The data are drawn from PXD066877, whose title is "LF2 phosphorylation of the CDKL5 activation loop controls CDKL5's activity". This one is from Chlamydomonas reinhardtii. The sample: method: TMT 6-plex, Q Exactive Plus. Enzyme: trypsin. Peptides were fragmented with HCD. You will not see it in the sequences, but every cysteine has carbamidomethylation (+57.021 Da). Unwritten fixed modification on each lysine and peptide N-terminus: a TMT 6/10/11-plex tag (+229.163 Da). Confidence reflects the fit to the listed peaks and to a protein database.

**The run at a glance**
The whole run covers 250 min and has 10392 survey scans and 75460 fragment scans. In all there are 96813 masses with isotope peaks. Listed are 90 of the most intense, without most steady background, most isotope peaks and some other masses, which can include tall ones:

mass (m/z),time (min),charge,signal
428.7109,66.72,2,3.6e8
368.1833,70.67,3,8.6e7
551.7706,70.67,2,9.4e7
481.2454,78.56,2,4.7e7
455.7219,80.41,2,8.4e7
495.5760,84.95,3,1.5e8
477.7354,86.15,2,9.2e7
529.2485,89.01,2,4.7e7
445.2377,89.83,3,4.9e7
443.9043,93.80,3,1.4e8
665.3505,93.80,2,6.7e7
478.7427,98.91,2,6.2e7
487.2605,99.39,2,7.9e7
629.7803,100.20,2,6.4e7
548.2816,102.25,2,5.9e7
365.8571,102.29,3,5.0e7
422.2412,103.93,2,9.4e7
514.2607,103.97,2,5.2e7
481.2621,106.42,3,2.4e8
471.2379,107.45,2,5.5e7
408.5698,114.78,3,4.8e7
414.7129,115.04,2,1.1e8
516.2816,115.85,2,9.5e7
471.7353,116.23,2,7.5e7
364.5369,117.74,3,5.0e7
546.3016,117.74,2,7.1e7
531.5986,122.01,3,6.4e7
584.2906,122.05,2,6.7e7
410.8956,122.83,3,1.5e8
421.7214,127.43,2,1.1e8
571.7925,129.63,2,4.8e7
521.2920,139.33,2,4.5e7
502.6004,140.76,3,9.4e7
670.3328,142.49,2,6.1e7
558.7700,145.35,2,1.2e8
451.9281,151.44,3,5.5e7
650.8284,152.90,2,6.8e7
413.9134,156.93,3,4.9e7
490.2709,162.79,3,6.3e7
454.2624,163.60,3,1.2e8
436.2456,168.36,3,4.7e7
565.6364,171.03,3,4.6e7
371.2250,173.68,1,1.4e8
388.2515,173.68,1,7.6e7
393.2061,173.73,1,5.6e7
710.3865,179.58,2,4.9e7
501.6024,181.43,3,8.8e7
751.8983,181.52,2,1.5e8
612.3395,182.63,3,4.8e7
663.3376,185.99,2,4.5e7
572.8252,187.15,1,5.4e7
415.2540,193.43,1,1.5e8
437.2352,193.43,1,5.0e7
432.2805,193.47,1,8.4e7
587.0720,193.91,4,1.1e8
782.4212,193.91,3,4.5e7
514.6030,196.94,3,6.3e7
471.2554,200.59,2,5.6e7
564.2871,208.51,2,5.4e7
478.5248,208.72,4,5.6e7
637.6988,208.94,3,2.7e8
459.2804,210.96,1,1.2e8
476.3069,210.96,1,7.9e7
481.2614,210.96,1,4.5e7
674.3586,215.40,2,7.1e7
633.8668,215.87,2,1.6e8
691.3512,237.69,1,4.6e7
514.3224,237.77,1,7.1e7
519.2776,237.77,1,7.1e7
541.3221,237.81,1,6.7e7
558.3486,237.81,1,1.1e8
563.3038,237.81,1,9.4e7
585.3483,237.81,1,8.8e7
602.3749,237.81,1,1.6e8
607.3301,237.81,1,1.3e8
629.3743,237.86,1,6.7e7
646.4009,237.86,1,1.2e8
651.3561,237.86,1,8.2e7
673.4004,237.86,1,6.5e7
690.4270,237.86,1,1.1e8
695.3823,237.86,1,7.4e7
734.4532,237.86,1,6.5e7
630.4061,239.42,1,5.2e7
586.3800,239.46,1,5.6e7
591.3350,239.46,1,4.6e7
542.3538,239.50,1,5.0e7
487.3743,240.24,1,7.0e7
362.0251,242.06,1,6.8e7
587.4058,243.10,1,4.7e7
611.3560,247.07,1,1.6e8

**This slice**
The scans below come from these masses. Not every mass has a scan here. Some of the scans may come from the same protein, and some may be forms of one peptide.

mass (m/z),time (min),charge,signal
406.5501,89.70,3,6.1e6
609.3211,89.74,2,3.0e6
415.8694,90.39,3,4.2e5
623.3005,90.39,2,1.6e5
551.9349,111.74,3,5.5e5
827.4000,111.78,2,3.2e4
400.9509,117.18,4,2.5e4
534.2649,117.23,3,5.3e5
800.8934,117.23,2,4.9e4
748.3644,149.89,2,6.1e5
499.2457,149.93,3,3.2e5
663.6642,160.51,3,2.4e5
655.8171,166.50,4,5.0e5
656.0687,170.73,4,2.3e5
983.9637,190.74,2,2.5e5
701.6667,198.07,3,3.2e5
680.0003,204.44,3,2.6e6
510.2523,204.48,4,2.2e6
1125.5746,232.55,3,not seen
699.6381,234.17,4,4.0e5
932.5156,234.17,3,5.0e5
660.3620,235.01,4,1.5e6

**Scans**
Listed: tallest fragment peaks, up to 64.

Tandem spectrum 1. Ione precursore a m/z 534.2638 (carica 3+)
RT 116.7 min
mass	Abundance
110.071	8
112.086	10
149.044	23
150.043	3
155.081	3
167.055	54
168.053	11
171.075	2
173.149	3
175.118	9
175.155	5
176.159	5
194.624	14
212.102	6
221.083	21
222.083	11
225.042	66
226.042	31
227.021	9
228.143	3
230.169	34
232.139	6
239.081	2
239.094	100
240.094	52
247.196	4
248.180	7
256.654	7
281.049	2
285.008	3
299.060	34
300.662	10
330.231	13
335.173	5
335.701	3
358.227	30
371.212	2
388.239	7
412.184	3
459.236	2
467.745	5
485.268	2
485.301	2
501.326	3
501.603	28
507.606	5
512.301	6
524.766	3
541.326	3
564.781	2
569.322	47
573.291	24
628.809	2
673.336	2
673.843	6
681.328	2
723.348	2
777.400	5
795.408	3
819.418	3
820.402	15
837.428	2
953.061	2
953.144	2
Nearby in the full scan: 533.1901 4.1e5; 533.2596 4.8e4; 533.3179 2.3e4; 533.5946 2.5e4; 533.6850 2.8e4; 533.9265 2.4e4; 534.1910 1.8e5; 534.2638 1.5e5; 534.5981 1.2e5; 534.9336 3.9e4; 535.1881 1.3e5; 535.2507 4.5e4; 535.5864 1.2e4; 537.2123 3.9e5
ID: QPGGPPAS(ph)PDRGR
Certainty: 0.99
Fragment matches: imm R-NH3 (112.09) | y_1 (175.12) | y_3++ (194.62) | int PGG (212.10) | tag ion (230.17) | y_2 (232.14) | y_5++ (300.66) | a_1 (330.23) | y_6-H3PO4++ (335.17) | b_1 (358.23) | y_3-NH3 (371.21) | y_3 (388.24) | y_9-H3PO4++ (467.75) | prec-H3PO4+++ (501.60) | b_3 (512.30) | y_11-H3PO4++ (524.77) | a_4 (541.33) | b_4 (569.32) | y_12-H3PO4++ (573.29) | y_8-H3PO4 (837.43)

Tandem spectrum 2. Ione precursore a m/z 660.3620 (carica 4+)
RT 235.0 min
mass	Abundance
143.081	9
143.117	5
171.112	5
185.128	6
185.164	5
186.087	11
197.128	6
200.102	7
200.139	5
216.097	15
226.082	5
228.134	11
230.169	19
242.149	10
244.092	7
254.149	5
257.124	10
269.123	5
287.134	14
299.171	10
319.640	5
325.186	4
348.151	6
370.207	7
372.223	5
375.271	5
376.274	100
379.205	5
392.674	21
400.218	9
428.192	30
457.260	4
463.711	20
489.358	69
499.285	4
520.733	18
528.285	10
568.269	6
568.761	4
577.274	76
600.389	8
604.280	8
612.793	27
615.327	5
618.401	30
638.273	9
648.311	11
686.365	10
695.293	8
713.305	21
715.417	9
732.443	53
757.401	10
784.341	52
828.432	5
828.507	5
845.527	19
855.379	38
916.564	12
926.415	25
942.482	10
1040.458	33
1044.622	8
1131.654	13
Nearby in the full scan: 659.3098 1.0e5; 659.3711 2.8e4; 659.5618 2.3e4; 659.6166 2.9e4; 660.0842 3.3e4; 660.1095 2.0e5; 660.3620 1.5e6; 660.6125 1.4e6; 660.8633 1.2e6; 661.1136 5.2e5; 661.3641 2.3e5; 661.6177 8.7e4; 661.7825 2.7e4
ID: SS(ph)ATGAAANLAAVISGAALNEIK
Certainty: 0.80
Alternative assignments: S(ph)SATGAAANLAAVISGAALNEIK - 0.15
These differ only in where the modification sits.
Fragment matches (top candidate): int AA (143.08) | int AV-CO (143.12) | int AV (171.11) | int LA (185.13) | int AN (186.09) | int GAA (200.10) | int NL-CO (200.14) | int SGA (216.10) | int NE-H2O (226.08) | int NL (228.13) | tag ion (230.17) | int AAV (242.15) | int NE (244.09) | int AAN (257.12) | int SGAA (287.13) | int ANL (299.17) | int AANL (370.21) | y_1 (376.27) | b_3-H3PO4 (457.26) | y_2 (489.36) | y_3-H2O (600.39) | b_5-H3PO4 (615.33) | y_3 (618.40) | b_4-H2O (638.27) | b_6-H3PO4 (686.37) | b_5-H2O (695.29) | b_5 (713.31) | y_4-NH3 (715.42) | y_4 (732.44) | b_7-H3PO4 (757.40) | b_6 (784.34) | b_8-H3PO4 (828.43) | y_5-NH3 (828.51) | y_5 (845.53) | b_7 (855.38) | y_6 (916.56) | b_8 (926.42) | b_9-H3PO4 (942.48) | b_9 (1040.46) | y_8 (1044.62) | y_9 (1131.65)

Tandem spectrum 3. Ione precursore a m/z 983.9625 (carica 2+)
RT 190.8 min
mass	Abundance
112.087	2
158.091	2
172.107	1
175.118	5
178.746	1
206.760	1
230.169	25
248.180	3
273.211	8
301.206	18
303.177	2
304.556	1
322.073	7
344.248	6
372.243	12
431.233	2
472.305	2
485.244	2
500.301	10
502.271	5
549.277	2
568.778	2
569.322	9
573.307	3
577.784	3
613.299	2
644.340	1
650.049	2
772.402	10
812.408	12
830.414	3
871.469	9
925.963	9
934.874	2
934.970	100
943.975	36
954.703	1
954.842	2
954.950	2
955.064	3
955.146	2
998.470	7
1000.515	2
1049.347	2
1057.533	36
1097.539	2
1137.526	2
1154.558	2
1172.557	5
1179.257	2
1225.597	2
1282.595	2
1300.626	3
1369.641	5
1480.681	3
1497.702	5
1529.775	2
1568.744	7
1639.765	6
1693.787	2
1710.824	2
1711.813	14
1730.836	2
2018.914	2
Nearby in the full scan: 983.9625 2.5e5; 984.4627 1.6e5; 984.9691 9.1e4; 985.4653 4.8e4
ID: AAQS(ph)QDGEVGAAAAGAAGR
Certainty: 0.99
Fragment matches: imm R-NH3 (112.09) | y_1-NH3 (158.09) | y_1 (175.12) | tag ion (230.17) | a_1 (273.21) | b_1 (301.21) | y_3 (303.18) | a_2 (344.25) | b_2 (372.24) | y_5 (431.23) | a_3 (472.31) | y_6-NH3 (485.24) | b_3 (500.30) | y_6 (502.27) | b_4-H3PO4 (569.32) | y_7 (573.31) | y_14-H2O++ (577.78) | y_8 (644.34) | y_10 (772.40) | b_6-H3PO4 (812.41) | y_11 (871.47) | prec-H3PO4++ (934.97) | b_8-H3PO4 (998.47) | y_12 (1000.52) | y_13 (1057.53) | b_9-H3PO4 (1097.54) | b_10-H3PO4 (1154.56) | y_14 (1172.56) | b_11-H3PO4 (1225.60) | y_15-H2O (1282.60) | y_15 (1300.63) | y_16-H3PO4 (1369.64) | y_17-H3PO4 (1497.70) | y_18-H3PO4 (1568.74)

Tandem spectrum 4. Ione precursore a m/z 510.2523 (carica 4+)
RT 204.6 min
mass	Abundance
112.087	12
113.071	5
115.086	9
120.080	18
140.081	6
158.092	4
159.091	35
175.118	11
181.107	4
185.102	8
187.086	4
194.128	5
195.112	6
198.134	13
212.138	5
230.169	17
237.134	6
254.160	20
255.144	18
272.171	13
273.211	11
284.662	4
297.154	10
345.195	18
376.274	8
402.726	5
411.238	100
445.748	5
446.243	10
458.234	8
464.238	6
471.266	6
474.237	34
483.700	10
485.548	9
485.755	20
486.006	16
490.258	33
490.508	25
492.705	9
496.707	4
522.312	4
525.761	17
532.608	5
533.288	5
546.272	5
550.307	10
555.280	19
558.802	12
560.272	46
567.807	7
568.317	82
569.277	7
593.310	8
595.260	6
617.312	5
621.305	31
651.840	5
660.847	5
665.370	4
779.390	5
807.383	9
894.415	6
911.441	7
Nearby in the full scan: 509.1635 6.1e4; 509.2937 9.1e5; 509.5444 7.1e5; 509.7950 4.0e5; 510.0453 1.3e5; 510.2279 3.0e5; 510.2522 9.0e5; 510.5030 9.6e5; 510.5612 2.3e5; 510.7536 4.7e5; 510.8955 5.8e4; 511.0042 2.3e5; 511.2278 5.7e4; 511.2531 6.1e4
ID: DEFWSRS(ph)PRPAQPR
Certainty: 0.99
Fragment matches: imm R-NH3 (112.09) | imm F (120.08) | y_1-NH3 (158.09) | imm W (159.09) | y_1 (175.12) | tag ion (230.17) | y_2-H2O (254.16) | y_2-NH3 (255.14) | y_2 (272.17) | y_5++ (284.66) | int PAQ (297.15) | b_1 (345.20) | y_7-NH3++ (402.73) | y_7++ (411.24) | y_8-H3PO4++ (445.75) | a_2 (446.24) | y_4 (471.27) | b_2 (474.24) | prec-H3PO4++++ (485.76) | prec-H3PO4++++ 13C (486.01) | b_6++ (525.76) | int PRPAQ (550.31) | b_7-H3PO4++ (560.27) | y_5 (568.32) | a_3 (593.31) | b_3 (621.31) | a_4 (779.39) | b_4 (807.38) | b_5 (894.42)

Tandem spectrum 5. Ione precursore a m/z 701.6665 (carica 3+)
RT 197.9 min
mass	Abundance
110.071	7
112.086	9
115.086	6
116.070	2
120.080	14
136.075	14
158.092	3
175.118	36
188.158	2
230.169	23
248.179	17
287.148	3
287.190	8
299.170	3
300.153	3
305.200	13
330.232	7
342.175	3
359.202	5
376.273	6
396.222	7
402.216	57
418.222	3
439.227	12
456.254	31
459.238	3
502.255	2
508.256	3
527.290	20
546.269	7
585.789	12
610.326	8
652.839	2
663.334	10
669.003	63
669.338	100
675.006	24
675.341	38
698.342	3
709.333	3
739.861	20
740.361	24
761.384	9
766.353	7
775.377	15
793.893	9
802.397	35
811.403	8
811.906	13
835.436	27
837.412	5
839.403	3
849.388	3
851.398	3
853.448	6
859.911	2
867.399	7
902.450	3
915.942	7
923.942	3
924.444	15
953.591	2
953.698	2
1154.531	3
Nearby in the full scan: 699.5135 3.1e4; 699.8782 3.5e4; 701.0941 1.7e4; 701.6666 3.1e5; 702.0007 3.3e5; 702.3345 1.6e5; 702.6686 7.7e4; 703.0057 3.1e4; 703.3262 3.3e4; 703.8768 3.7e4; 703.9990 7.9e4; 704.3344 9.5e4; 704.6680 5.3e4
ID: GN(deam)GS(ph)YGTFRPQTAPPSR
Certainty: 0.80
Fragment matches: imm R-NH3 (112.09) | imm F (120.08) | imm Y (136.08) | y_1-NH3 (158.09) | y_1 (175.12) | tag ion (230.17) | b_1 (287.19) | y_3-NH3 (342.18) | y_3 (359.20) | b_2 (402.22) | y_8-H2O++ (418.22) | y_4-NH3 (439.23) | y_4 (456.25) | b_3 (459.24) | y_5 (527.29) | y_6-H2O (610.33) | prec-H3PO4+++ (669.00) | prec-H3PO4+++ 13C (669.34) | b_12-H3PO4++ (739.86) | b_12-H3PO4++ 13C (740.36) | b_13-H3PO4++ (775.38) | y_15-H3PO4++ (802.40) | y_8-H2O (835.44) | b_7-H3PO4 (849.39) | y_8 (853.45) | y_16-H3PO4++ (859.91) | b_16-H3PO4++ (915.94)

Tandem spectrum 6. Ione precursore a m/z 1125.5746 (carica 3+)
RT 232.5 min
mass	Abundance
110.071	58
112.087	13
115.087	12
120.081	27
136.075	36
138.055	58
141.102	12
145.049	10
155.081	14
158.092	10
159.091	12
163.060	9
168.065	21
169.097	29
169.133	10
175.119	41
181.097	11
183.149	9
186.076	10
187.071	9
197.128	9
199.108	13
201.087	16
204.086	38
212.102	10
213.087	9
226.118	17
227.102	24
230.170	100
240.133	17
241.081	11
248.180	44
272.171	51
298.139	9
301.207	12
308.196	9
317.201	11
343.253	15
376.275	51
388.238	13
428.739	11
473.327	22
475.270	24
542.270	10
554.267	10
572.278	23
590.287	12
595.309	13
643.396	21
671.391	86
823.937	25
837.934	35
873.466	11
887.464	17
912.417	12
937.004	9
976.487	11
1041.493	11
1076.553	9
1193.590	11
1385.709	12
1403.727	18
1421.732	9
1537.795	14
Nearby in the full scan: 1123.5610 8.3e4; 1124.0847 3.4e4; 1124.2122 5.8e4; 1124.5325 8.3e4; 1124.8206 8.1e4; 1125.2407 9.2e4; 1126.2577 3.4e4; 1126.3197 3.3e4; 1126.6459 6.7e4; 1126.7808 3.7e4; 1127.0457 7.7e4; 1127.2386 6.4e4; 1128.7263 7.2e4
ID: SASPVPPLSAEASGGHVVPLPALPGAN(deam)GS(ph)SSPR with an M+1 precursor
Certainty: 0.90
Fragment matches: imm H (110.07) | imm R-NH3 (112.09) | y_1-NH3 (158.09) | y_1 (175.12) | int PGA (226.12) | tag ion (230.17) | y_2 (272.17) | int PPL (308.20) | b_1 (317.20) | b_2 (388.24) | b_3 (475.27) | y_6-H3PO4 (572.28) | int PPLSAE (595.31) | a_5 (643.40) | b_5 (671.39) | b_16++ (837.93) | b_17++ (887.46) | y_10-H3PO4 (912.42) | b_18++ (937.00) | y_13-H3PO4 (1193.59) | y_15-H3PO4 (1403.73) | b_15 (1537.80)

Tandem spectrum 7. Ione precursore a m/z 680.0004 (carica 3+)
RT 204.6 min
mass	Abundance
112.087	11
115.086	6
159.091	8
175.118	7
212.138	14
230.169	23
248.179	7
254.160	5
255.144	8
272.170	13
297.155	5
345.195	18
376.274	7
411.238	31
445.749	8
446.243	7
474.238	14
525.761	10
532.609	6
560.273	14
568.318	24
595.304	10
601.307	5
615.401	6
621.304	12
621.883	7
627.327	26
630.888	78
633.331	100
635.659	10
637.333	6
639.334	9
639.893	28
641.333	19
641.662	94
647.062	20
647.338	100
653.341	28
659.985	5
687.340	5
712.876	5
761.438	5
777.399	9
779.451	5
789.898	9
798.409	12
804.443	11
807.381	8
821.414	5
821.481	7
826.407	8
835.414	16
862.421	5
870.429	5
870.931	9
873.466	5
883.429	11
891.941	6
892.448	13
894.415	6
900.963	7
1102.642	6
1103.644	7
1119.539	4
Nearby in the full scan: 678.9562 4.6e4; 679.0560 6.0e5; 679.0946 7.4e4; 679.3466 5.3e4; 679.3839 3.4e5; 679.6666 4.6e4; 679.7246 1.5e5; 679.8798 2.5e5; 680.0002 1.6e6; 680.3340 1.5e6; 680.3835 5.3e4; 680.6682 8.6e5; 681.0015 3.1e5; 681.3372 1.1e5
Same neutral mass as scan 4, in a different charge state and at about the same time. Shared peaks include that scan's b_3, b_4, b_5, b_6++, y_1, y_2, y_5 and y_7++.
ID: DEFWSRS(ph)PRPAQPR
Certainty: 0.99
Fragment matches: imm R-NH3 (112.09) | imm W (159.09) | y_1 (175.12) | tag ion (230.17) | y_2-H2O (254.16) | y_2-NH3 (255.14) | y_2 (272.17) | int PAQ (297.16) | b_1 (345.20) | y_7++ (411.24) | y_8-H3PO4++ (445.75) | a_2 (446.24) | b_2 (474.24) | b_6++ (525.76) | b_7-H3PO4++ (560.27) | y_5 (568.32) | b_3 (621.30) | prec-H3PO4+++ (647.34) | y_13-H3PO4++ (798.41) | y_7-NH3 (804.44) | b_4 (807.38) | b_5 (894.42) | b_7-H3PO4 (1119.54)

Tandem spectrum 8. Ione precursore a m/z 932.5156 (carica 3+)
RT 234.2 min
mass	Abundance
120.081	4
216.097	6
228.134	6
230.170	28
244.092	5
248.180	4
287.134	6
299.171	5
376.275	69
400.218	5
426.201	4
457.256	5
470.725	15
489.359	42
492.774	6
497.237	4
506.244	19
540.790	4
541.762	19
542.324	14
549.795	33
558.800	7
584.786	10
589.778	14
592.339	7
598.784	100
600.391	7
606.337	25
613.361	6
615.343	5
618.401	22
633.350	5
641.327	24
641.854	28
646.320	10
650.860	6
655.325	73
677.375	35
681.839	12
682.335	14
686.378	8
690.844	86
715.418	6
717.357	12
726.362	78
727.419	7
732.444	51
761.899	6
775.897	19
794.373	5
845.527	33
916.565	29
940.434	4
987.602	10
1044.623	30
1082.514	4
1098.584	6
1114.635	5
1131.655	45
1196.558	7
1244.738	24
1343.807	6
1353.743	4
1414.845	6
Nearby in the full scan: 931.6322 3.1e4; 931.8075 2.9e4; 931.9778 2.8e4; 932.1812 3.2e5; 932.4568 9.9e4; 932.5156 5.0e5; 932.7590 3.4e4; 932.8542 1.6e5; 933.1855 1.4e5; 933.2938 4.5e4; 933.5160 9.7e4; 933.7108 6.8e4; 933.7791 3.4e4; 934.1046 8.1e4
ID: RSS(ph)ATGAAANLAAVISGAALNEIK with an M+1 precursor
Certainty: 0.45
Alternative assignments: RS(ph)SATGAAANLAAVISGAALNEIK with an M+1 precursor - 0.40; RSSAT(ph)GAAANLAAVISGAALNEIK with an M+1 precursor - 0.10
These differ only in where the modification sits.
Fragment matches (top candidate): int SGA (216.10) | int NL (228.13) | tag ion (230.17) | int NE (244.09) | int SGAA (287.13) | int ANL (299.17) | y_1 (376.28) | b_6-H2O++ (426.20) | b_8-H3PO4++ (457.26) | b_7++ (470.73) | y_2 (489.36) | b_9-H3PO4++ (492.77) | b_8-H2O++ (497.24) | b_8++ (506.24) | b_9++ (541.76) | b_3-H3PO4 (542.32) | b_10-H3PO4++ (549.80) | b_10-H2O++ (589.78) | b_10++ (598.78) | y_3-H2O (600.39) | b_11-H3PO4++ (606.34) | b_4-H3PO4 (613.36) | y_3 (618.40) | b_12-H3PO4++ (641.85) | b_11-H2O++ (646.32) | b_11++ (655.33) | b_13-H3PO4++ (677.38) | b_12-H2O++ (681.84) | b_12-NH3++ (682.34) | b_12++ (690.84) | y_4-NH3 (715.42) | b_13-H2O++ (717.36) | b_13++ (726.36) | y_4 (732.44) | b_14++ (775.90) | b_5-H2O (794.37) | y_5 (845.53) | y_6 (916.57) | y_7 (987.60) | y_8 (1044.62) | b_9 (1082.51) | b_10-H3PO4 (1098.58) | y_9-NH3 (1114.64) | y_9 (1131.66) | b_10 (1196.56) | y_10 (1244.74) | y_11 (1343.81) | b_13-H3PO4 (1353.74) | y_12 (1414.85)

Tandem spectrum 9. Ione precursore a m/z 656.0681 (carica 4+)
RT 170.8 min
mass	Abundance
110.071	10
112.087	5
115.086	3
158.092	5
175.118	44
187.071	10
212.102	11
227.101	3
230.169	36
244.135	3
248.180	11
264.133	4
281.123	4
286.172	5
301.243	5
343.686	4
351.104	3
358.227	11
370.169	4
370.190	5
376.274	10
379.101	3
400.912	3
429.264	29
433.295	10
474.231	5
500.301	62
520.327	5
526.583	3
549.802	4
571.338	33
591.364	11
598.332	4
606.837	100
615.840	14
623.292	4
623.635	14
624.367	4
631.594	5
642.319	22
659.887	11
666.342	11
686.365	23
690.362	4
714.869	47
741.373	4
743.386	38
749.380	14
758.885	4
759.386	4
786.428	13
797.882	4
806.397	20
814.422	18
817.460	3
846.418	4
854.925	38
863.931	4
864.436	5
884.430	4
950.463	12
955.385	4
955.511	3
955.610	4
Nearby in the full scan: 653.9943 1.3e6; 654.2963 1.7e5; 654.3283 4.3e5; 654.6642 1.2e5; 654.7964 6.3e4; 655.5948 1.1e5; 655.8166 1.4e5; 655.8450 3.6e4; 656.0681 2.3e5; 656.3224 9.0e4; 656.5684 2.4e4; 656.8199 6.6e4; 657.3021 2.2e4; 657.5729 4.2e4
ID: GAAAAN(deam)GAPNS(ph)PPRQPGGPPASPDR with an M+1 precursor
Certainty: 0.90
Fragment matches: imm R-NH3 (112.09) | y_1-NH3 (158.09) | y_1 (175.12) | int AN(deam) (187.07) | int PN (212.10) | tag ion (230.17) | y_5-H2O++ (264.13) | b_2 (358.23) | y_3-NH3 (370.17) | y_7++ (370.19) | int PNS(ph) (379.10) | b_3 (429.26) | y_4 (474.23) | b_4 (500.30) | b_5 (571.34) | y_6 (642.32) | y_13++ (666.34) | b_6 (686.37) | y_14++ (714.87) | b_7 (743.39) | y_15-H3PO4++ (749.38) | a_8 (786.43) | y_16-H3PO4++ (806.40) | b_8 (814.42) | y_17-H3PO4++ (854.93) | y_10 (950.46)

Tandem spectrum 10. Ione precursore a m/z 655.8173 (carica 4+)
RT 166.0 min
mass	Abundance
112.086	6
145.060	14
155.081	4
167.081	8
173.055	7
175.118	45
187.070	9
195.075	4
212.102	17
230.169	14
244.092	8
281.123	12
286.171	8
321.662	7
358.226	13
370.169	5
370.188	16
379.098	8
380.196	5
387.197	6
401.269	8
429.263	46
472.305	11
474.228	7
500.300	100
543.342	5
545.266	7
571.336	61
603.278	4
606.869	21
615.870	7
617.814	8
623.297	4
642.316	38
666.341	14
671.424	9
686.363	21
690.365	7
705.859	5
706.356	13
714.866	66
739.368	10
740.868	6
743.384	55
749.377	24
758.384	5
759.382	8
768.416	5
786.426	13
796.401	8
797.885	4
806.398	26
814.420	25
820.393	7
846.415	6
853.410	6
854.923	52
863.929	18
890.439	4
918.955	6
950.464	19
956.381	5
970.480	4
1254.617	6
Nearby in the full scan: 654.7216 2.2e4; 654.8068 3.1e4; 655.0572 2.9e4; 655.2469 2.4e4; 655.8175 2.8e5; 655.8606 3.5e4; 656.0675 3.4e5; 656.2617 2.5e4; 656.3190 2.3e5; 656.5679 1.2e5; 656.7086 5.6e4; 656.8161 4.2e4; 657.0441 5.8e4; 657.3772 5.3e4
ID: GAAAAN(deam)GAPNS(ph)PPRQPGGPPASPDR
Certainty: 0.90
Fragment matches: imm R-NH3 (112.09) | int N(deam)G-CO (145.06) | int PG (155.08) | int N(deam)G (173.06) | y_1 (175.12) | int AN(deam) (187.07) | int PN (212.10) | tag ion (230.17) | int AN(deam)G (244.09) | y_6++ (321.66) | b_2 (358.23) | y_3-NH3 (370.17) | y_7++ (370.19) | int PNS(ph) (379.10) | y_3 (387.20) | a_3 (401.27) | b_3 (429.26) | a_4 (472.31) | y_4 (474.23) | b_4 (500.30) | a_5 (543.34) | y_5 (545.27) | b_5 (571.34) | y_12++ (617.81) | y_6 (642.32) | y_13++ (666.34) | b_6 (686.36) | y_14-H2O++ (705.86) | y_14-NH3++ (706.36) | y_14++ (714.87) | y_7 (739.37) | b_7 (743.38) | y_15-H3PO4++ (749.38) | a_8 (786.43) | y_16-H3PO4++ (806.40) | b_8 (814.42) | y_9 (853.41) | y_17-H3PO4++ (854.92) | y_18-H3PO4++ (890.44) | y_19-H3PO4++ (918.96) | y_10 (950.46)

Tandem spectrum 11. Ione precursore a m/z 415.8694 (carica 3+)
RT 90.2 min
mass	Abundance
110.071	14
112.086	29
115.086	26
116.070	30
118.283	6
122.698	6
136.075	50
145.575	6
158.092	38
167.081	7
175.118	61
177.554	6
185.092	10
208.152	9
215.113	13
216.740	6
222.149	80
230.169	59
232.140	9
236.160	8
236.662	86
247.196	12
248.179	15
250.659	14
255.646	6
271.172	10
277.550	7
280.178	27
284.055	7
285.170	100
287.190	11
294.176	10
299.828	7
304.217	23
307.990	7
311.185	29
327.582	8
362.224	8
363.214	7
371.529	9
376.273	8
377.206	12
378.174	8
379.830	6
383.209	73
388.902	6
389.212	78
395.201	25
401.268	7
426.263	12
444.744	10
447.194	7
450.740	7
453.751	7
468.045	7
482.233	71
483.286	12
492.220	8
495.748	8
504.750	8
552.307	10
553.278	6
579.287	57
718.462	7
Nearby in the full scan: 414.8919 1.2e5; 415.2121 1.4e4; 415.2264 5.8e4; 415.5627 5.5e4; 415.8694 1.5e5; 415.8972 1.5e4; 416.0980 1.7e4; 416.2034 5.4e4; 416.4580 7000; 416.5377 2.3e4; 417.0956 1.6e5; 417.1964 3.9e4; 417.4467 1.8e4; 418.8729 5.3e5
ID: GRGS(ph)PSYGR
Certainty: 0.99
Fragment matches: imm R-NH3 (112.09) | imm Y (136.08) | y_1-NH3 (158.09) | int PS-H2O (167.08) | y_1 (175.12) | int PS (185.09) | y_2-NH3 (215.11) | b_2++ (222.15) | tag ion (230.17) | y_2 (232.14) | b_3++ (250.66) | b_4-H3PO4++ (285.17) | b_1 (287.19) | y_3-NH3 (378.17) | prec-H3PO4+++ (383.21) | y_3 (395.20) | b_2-NH3 (426.26) | y_4 (482.23) | b_3-NH3 (483.29) | y_5 (579.29)

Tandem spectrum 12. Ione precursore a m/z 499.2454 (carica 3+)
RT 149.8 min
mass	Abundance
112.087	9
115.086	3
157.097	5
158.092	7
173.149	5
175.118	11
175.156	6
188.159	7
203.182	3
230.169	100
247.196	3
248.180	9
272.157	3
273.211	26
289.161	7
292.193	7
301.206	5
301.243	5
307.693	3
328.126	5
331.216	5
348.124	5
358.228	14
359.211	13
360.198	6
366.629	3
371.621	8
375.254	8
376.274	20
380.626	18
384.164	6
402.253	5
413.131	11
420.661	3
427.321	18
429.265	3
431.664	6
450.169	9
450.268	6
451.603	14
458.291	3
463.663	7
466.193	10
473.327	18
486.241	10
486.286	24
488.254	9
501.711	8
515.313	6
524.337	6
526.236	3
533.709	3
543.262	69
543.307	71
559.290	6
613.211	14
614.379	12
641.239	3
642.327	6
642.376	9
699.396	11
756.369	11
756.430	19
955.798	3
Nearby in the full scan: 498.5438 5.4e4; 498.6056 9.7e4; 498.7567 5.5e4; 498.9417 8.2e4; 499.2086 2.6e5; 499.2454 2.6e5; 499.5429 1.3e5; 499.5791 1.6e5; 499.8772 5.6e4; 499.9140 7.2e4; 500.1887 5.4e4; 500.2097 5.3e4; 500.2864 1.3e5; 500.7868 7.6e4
ID: GAQGVGGVGGS(ph)AGGR
Certainty: 0.99
Fragment matches: imm R-NH3 (112.09) | y_1-NH3 (158.09) | y_1 (175.12) | tag ion (230.17) | y_3 (289.16) | b_2 (358.23) | y_4 (360.20) | a_3 (458.29) | y_6-H3PO4 (486.24) | b_3 (486.29) | a_4 (515.31) | y_7-H3PO4 (543.26) | b_4 (543.31) | a_5 (614.38) | y_7 (641.24) | y_8-H3PO4 (642.33) | b_5 (642.38) | b_6 (699.40) | y_10-H3PO4 (756.37)

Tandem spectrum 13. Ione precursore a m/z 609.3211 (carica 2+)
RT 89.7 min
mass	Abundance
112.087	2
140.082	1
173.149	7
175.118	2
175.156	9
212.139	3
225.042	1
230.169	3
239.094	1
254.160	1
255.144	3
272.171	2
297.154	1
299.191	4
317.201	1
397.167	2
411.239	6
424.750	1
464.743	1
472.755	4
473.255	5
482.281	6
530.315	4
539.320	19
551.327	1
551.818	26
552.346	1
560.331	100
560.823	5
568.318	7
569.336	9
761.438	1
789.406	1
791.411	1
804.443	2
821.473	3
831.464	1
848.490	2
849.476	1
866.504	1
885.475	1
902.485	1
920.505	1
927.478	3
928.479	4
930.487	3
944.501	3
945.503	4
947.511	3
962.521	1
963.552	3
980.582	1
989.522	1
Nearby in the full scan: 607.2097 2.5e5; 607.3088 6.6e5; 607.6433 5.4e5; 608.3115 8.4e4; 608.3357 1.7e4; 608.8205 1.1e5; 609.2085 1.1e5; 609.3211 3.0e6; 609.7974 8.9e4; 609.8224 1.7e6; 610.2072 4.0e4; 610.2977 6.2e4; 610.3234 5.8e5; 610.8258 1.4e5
Relative to scan 7, this peptide measures about 820.35 Da lighter. Recurring here: scan 7's y_1, y_2, y_5 and y_7++.
ID: S(ph)PRPAQPR
Certainty: 0.98
Fragment matches: imm R-NH3 (112.09) | y_1 (175.12) | tag ion (230.17) | y_2-H2O (254.16) | y_2-NH3 (255.14) | y_2 (272.17) | int PAQ (297.15) | b_1 (397.17) | y_7++ (411.24) | b_6-H3PO4++ (424.75) | b_3-H3PO4 (552.35) | prec-H3PO4++ (560.33) | y_5 (568.32) | y_7-NH3 (804.44) | y_7 (821.47) | b_6-H3PO4 (848.49)

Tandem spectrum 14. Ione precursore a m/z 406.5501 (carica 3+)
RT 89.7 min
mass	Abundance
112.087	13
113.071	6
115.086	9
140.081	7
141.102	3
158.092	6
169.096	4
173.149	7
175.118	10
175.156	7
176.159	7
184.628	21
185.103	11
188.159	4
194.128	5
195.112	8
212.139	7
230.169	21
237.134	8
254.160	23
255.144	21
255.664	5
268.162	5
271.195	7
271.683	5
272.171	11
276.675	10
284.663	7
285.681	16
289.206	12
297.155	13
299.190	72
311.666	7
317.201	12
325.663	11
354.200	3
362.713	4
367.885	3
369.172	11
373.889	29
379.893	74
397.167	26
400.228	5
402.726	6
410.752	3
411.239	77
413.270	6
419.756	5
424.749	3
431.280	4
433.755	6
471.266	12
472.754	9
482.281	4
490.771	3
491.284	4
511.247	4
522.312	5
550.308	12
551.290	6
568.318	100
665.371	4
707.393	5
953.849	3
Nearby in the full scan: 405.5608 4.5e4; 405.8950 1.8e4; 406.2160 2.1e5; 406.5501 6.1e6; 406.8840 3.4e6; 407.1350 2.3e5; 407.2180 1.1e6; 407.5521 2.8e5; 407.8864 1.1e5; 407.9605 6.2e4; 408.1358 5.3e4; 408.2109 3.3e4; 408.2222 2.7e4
The same neutral mass as scan 13, at another charge and at about the same time. Recurring here: scan 13's b_1, y_1, y_2, y_5 and y_7++.
ID: S(ph)PRPAQPR
Certainty: 0.99
Fragment matches: imm R-NH3 (112.09) | int PA-CO (141.10) | y_1-NH3 (158.09) | int PA (169.10) | y_1 (175.12) | tag ion (230.17) | y_2-H2O (254.16) | y_2-NH3 (255.14) | y_2 (272.17) | b_3-H3PO4++ (276.68) | y_5++ (284.66) | int PAQ (297.16) | b_3++ (325.66) | y_6-NH3++ (354.20) | y_6++ (362.71) | a_1 (369.17) | prec-H3PO4+++ (373.89) | b_1 (397.17) | y_3 (400.23) | y_7-NH3++ (402.73) | y_7++ (411.24) | b_6-H3PO4++ (424.75) | y_4 (471.27) | int PRPAQ (550.31) | y_5-NH3 (551.29) | y_5 (568.32) | y_6-NH3 (707.39)

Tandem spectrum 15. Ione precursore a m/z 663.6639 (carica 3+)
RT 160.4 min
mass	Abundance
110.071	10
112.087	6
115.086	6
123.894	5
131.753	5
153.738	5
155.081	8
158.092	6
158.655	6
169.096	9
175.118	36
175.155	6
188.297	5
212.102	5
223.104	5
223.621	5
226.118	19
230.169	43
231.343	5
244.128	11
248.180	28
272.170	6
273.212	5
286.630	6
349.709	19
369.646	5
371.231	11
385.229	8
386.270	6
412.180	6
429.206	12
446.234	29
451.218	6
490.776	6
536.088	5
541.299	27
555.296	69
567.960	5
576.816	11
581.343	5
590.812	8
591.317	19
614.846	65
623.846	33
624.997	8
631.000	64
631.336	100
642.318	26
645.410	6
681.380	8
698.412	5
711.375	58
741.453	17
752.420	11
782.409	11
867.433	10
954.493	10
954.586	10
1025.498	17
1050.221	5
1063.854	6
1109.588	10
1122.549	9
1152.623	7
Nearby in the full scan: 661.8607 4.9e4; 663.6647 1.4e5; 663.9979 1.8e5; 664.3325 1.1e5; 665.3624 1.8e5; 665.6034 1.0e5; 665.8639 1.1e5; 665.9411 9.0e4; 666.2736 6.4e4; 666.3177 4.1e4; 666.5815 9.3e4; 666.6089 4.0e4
ID: RPTNAPGGEAPS(ph)VPSSR
Certainty: 0.99
Fragment matches: imm R-NH3 (112.09) | y_1-NH3 (158.09) | y_1 (175.12) | int PGG (212.10) | y_4++ (223.62) | int APG (226.12) | tag ion (230.17) | b_4++ (349.71) | b_5++ (385.23) | b_1 (386.27) | int PGGEA (412.18) | y_4-NH3 (429.21) | y_4 (446.23) | b_8++ (490.78) | b_9++ (555.30) | b_10++ (590.81) | prec-H3PO4+++ (631.00) | prec-H3PO4+++ 13C (631.34) | b_4-NH3 (681.38) | b_4 (698.41) | y_7-H3PO4 (711.38) | b_5-NH3 (752.42) | y_8-H3PO4 (782.41) | y_11-H3PO4 (1025.50) | b_9 (1109.59) | y_12-H3PO4 (1122.55)

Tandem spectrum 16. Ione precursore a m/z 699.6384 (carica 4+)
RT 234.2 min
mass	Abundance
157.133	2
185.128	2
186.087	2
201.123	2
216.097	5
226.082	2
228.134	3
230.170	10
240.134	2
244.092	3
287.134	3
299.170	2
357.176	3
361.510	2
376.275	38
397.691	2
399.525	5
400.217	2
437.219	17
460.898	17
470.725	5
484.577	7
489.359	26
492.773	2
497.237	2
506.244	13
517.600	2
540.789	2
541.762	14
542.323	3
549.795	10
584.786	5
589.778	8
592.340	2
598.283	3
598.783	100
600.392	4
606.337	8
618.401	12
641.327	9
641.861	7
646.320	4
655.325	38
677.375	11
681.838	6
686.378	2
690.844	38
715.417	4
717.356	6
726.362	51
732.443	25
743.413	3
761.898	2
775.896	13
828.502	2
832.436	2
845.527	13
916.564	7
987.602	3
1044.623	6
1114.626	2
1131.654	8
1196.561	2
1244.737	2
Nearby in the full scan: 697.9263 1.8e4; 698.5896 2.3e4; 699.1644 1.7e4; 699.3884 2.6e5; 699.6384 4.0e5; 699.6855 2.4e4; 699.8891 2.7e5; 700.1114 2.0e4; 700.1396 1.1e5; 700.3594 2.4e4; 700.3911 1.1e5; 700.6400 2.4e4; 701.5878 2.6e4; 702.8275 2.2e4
ID: RSSAT(ph)GAAANLAAVISGAALNEIK with an M+1 precursor
Certainty: 0.60
Alternative assignments: RSS(ph)ATGAAANLAAVISGAALNEIK with an M+1 precursor - 0.20; RS(ph)SATGAAANLAAVISGAALNEIK with an M+1 precursor - 0.15
These differ only in where the modification sits.
Fragment matches (top candidate): int LA-CO (157.13) | int LA (185.13) | int AN (186.09) | int IS (201.12) | int SGA (216.10) | int NE-H2O (226.08) | int NL (228.13) | tag ion (230.17) | int NE (244.09) | int SGAA (287.13) | int ANL (299.17) | int LNE (357.18) | y_1 (376.28) | b_5-H2O++ (397.69) | b_7++ (470.73) | y_2 (489.36) | b_9-H3PO4++ (492.77) | b_8-H2O++ (497.24) | b_8++ (506.24) | b_9++ (541.76) | b_3-H2O (542.32) | b_10-H3PO4++ (549.80) | b_10-H2O++ (589.78) | b_10++ (598.78) | y_3-H2O (600.39) | b_11-H3PO4++ (606.34) | y_3 (618.40) | b_12-H3PO4++ (641.86) | b_11-H2O++ (646.32) | b_11++ (655.33) | b_13-H3PO4++ (677.38) | b_12-H2O++ (681.84) | b_12++ (690.84) | y_4-NH3 (715.42) | b_13-H2O++ (717.36) | b_13++ (726.36) | y_4 (732.44) | b_14++ (775.90) | y_5-NH3 (828.50) | b_15++ (832.44) | y_5 (845.53) | y_6 (916.56) | y_7 (987.60) | y_8 (1044.62) | y_9-NH3 (1114.63) | y_9 (1131.65) | b_10 (1196.56) | y_10 (1244.74)

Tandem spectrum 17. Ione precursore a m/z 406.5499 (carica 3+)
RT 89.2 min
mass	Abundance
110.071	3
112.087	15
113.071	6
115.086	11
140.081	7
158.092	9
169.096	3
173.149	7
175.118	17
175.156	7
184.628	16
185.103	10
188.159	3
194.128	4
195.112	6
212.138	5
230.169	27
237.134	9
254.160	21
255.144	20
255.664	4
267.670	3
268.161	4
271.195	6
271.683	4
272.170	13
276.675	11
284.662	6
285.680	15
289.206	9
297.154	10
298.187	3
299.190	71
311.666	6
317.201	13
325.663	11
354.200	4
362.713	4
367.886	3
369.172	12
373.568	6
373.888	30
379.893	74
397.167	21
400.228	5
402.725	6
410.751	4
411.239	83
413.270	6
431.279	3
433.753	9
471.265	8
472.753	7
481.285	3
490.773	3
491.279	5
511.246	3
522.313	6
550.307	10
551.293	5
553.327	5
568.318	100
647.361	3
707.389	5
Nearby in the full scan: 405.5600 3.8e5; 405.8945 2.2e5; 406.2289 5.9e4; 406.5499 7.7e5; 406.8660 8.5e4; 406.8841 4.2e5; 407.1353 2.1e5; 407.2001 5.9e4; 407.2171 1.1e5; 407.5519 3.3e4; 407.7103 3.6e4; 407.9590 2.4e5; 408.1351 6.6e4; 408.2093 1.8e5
The same neutral mass as scan 13, at another charge. Shared peaks include scan 13's b_1, y_1, y_2, y_5 and y_7++.
ID: S(ph)PRPAQPR
Certainty: 0.99
Fragment matches: imm R-NH3 (112.09) | y_1-NH3 (158.09) | int PA (169.10) | y_1 (175.12) | tag ion (230.17) | y_2-H2O (254.16) | y_2-NH3 (255.14) | y_2 (272.17) | b_3-H3PO4++ (276.68) | y_5++ (284.66) | int PAQ (297.15) | b_3++ (325.66) | y_6-NH3++ (354.20) | y_6++ (362.71) | a_1 (369.17) | prec-H3PO4+++ (373.89) | b_1 (397.17) | y_3 (400.23) | y_7-NH3++ (402.73) | y_7++ (411.24) | y_4 (471.27) | int PRPAQ (550.31) | y_5-NH3 (551.29) | y_5 (568.32) | int PRPAQP (647.36) | y_6-NH3 (707.39)

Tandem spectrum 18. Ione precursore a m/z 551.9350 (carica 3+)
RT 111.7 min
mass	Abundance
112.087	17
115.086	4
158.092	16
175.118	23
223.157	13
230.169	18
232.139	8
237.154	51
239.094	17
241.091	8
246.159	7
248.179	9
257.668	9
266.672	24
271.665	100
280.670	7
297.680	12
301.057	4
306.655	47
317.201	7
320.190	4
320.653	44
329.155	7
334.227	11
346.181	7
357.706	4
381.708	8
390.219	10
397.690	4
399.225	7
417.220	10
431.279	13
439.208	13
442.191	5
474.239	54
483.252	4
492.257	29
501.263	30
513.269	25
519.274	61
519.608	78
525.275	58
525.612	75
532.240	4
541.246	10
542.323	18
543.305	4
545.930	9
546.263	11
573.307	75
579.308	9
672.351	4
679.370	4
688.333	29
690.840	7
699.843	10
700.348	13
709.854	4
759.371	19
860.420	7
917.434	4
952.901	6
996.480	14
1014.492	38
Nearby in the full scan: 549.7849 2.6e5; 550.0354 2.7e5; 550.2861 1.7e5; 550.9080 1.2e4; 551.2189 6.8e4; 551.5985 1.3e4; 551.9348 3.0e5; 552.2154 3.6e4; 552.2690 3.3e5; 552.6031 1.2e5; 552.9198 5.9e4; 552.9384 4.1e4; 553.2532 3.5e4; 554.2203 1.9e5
ID: SRS(ph)PGTADVGANGR
Certainty: 0.99
Fragment matches: imm R-NH3 (112.09) | y_1-NH3 (158.09) | y_1 (175.12) | tag ion (230.17) | y_2 (232.14) | b_2++ (237.15) | b_3-H3PO4++ (271.67) | b_1 (317.20) | b_4-H3PO4++ (320.19) | b_3++ (320.65) | y_3-NH3 (329.16) | y_3 (346.18) | b_5++ (397.69) | b_6-H3PO4++ (399.23) | y_4 (417.22) | b_6-H2O++ (439.21) | int PGTAD (442.19) | y_5 (474.24) | b_8-H3PO4++ (492.26) | prec-H3PO4+++ (519.27) | prec-H3PO4+++ 13C (519.61) | b_8-H2O++ (532.24) | b_8++ (541.25) | b_3-H3PO4 (542.32) | prec-H2O+++ (545.93) | prec-H2O+++ 13C (546.26) | y_6 (573.31) | y_7 (688.33) | y_8 (759.37) | y_9 (860.42) | y_10 (917.43) | y_11-H2O (996.48) | y_11 (1014.49)

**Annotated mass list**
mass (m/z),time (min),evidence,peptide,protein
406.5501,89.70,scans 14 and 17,S(ph)PRPAQPR,Flagellar associated protein (A0A2K3D3W4)
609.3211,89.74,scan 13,S(ph)PRPAQPR,Flagellar associated protein (A0A2K3D3W4)
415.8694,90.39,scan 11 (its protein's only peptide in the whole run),GRGS(ph)PSYGR,RNA helicase (A0A2K3E652) (rests on one peptide)
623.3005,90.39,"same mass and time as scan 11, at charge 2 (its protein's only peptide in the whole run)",GRGS(ph)PSYGR,RNA helicase (A0A2K3E652) (rests on one peptide)
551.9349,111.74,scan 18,SRS(ph)PGTADVGANGR,Flagellar associated protein (A0A2K3D3W4)
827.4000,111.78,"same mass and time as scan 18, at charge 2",SRS(ph)PGTADVGANGR,Flagellar associated protein (A0A2K3D3W4)
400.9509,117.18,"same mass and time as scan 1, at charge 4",QPGGPPAS(ph)PDRGR,Flagellar associated protein (A0A2K3D3W4)
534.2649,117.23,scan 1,QPGGPPAS(ph)PDRGR,Flagellar associated protein (A0A2K3D3W4)
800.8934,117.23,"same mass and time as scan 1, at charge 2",QPGGPPAS(ph)PDRGR,Flagellar associated protein (A0A2K3D3W4)
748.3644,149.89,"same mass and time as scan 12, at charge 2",GAQGVGGVGGS(ph)AGGR,Flagellar associated protein (A0A2K3D3W4)
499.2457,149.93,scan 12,GAQGVGGVGGS(ph)AGGR,Flagellar associated protein (A0A2K3D3W4)
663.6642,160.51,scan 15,RPTNAPGGEAPS(ph)VPSSR,Flagellar associated protein (A0A2K3D3W4)
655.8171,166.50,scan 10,GAAAAN(deam)GAPNS(ph)PPRQPGGPPASPDR,Flagellar associated protein (A0A2K3D3W4)
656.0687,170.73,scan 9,GAAAAN(deam)GAPNS(ph)PPRQPGGPPASPDR with an M+1 precursor,Flagellar associated protein (A0A2K3D3W4)
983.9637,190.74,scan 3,AAQS(ph)QDGEVGAAAAGAAGR,RSP17
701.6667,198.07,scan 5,GN(deam)GS(ph)YGTFRPQTAPPSR (uncertain),"RSP17, if the peptide is right"
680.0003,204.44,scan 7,DEFWSRS(ph)PRPAQPR,Flagellar associated protein (A0A2K3D3W4)
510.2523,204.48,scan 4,DEFWSRS(ph)PRPAQPR,Flagellar associated protein (A0A2K3D3W4)
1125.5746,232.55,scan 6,SASPVPPLSAEASGGHVVPLPALPGAN(deam)GS(ph)SSPR with an M+1 precursor,Flagellar associated protein (A0A2K3D3W4)
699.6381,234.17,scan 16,RSSAT(ph)GAAANLAAVISGAALNEIK with an M+1 precursor (site uncertain),RSP17
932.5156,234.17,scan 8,RSS(ph)ATGAAANLAAVISGAALNEIK with an M+1 precursor (site uncertain),RSP17
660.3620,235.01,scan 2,SS(ph)ATGAAANLAAVISGAALNEIK (site uncertain),RSP17

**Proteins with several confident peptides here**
- Scans 1, 4, 6, 7, 9, 10, 12, 13, 14, 15, 17 and 18: 8 peptides of Flagellar associated protein (CHLRE_12g518050v5, A0A2K3D3W4). These scans cover residues 9-41, 154-168, 218-231, 392-418, 653-666 and 770-786 of its 1468 residues.
- Scans 2, 3, 8 and 16: 3 peptides of Radial spoke protein 17 (RSP17, Q27YT8). These scans cover residues 425-443 and 445-468 of its 926 residues. Scan 5 may belong here too.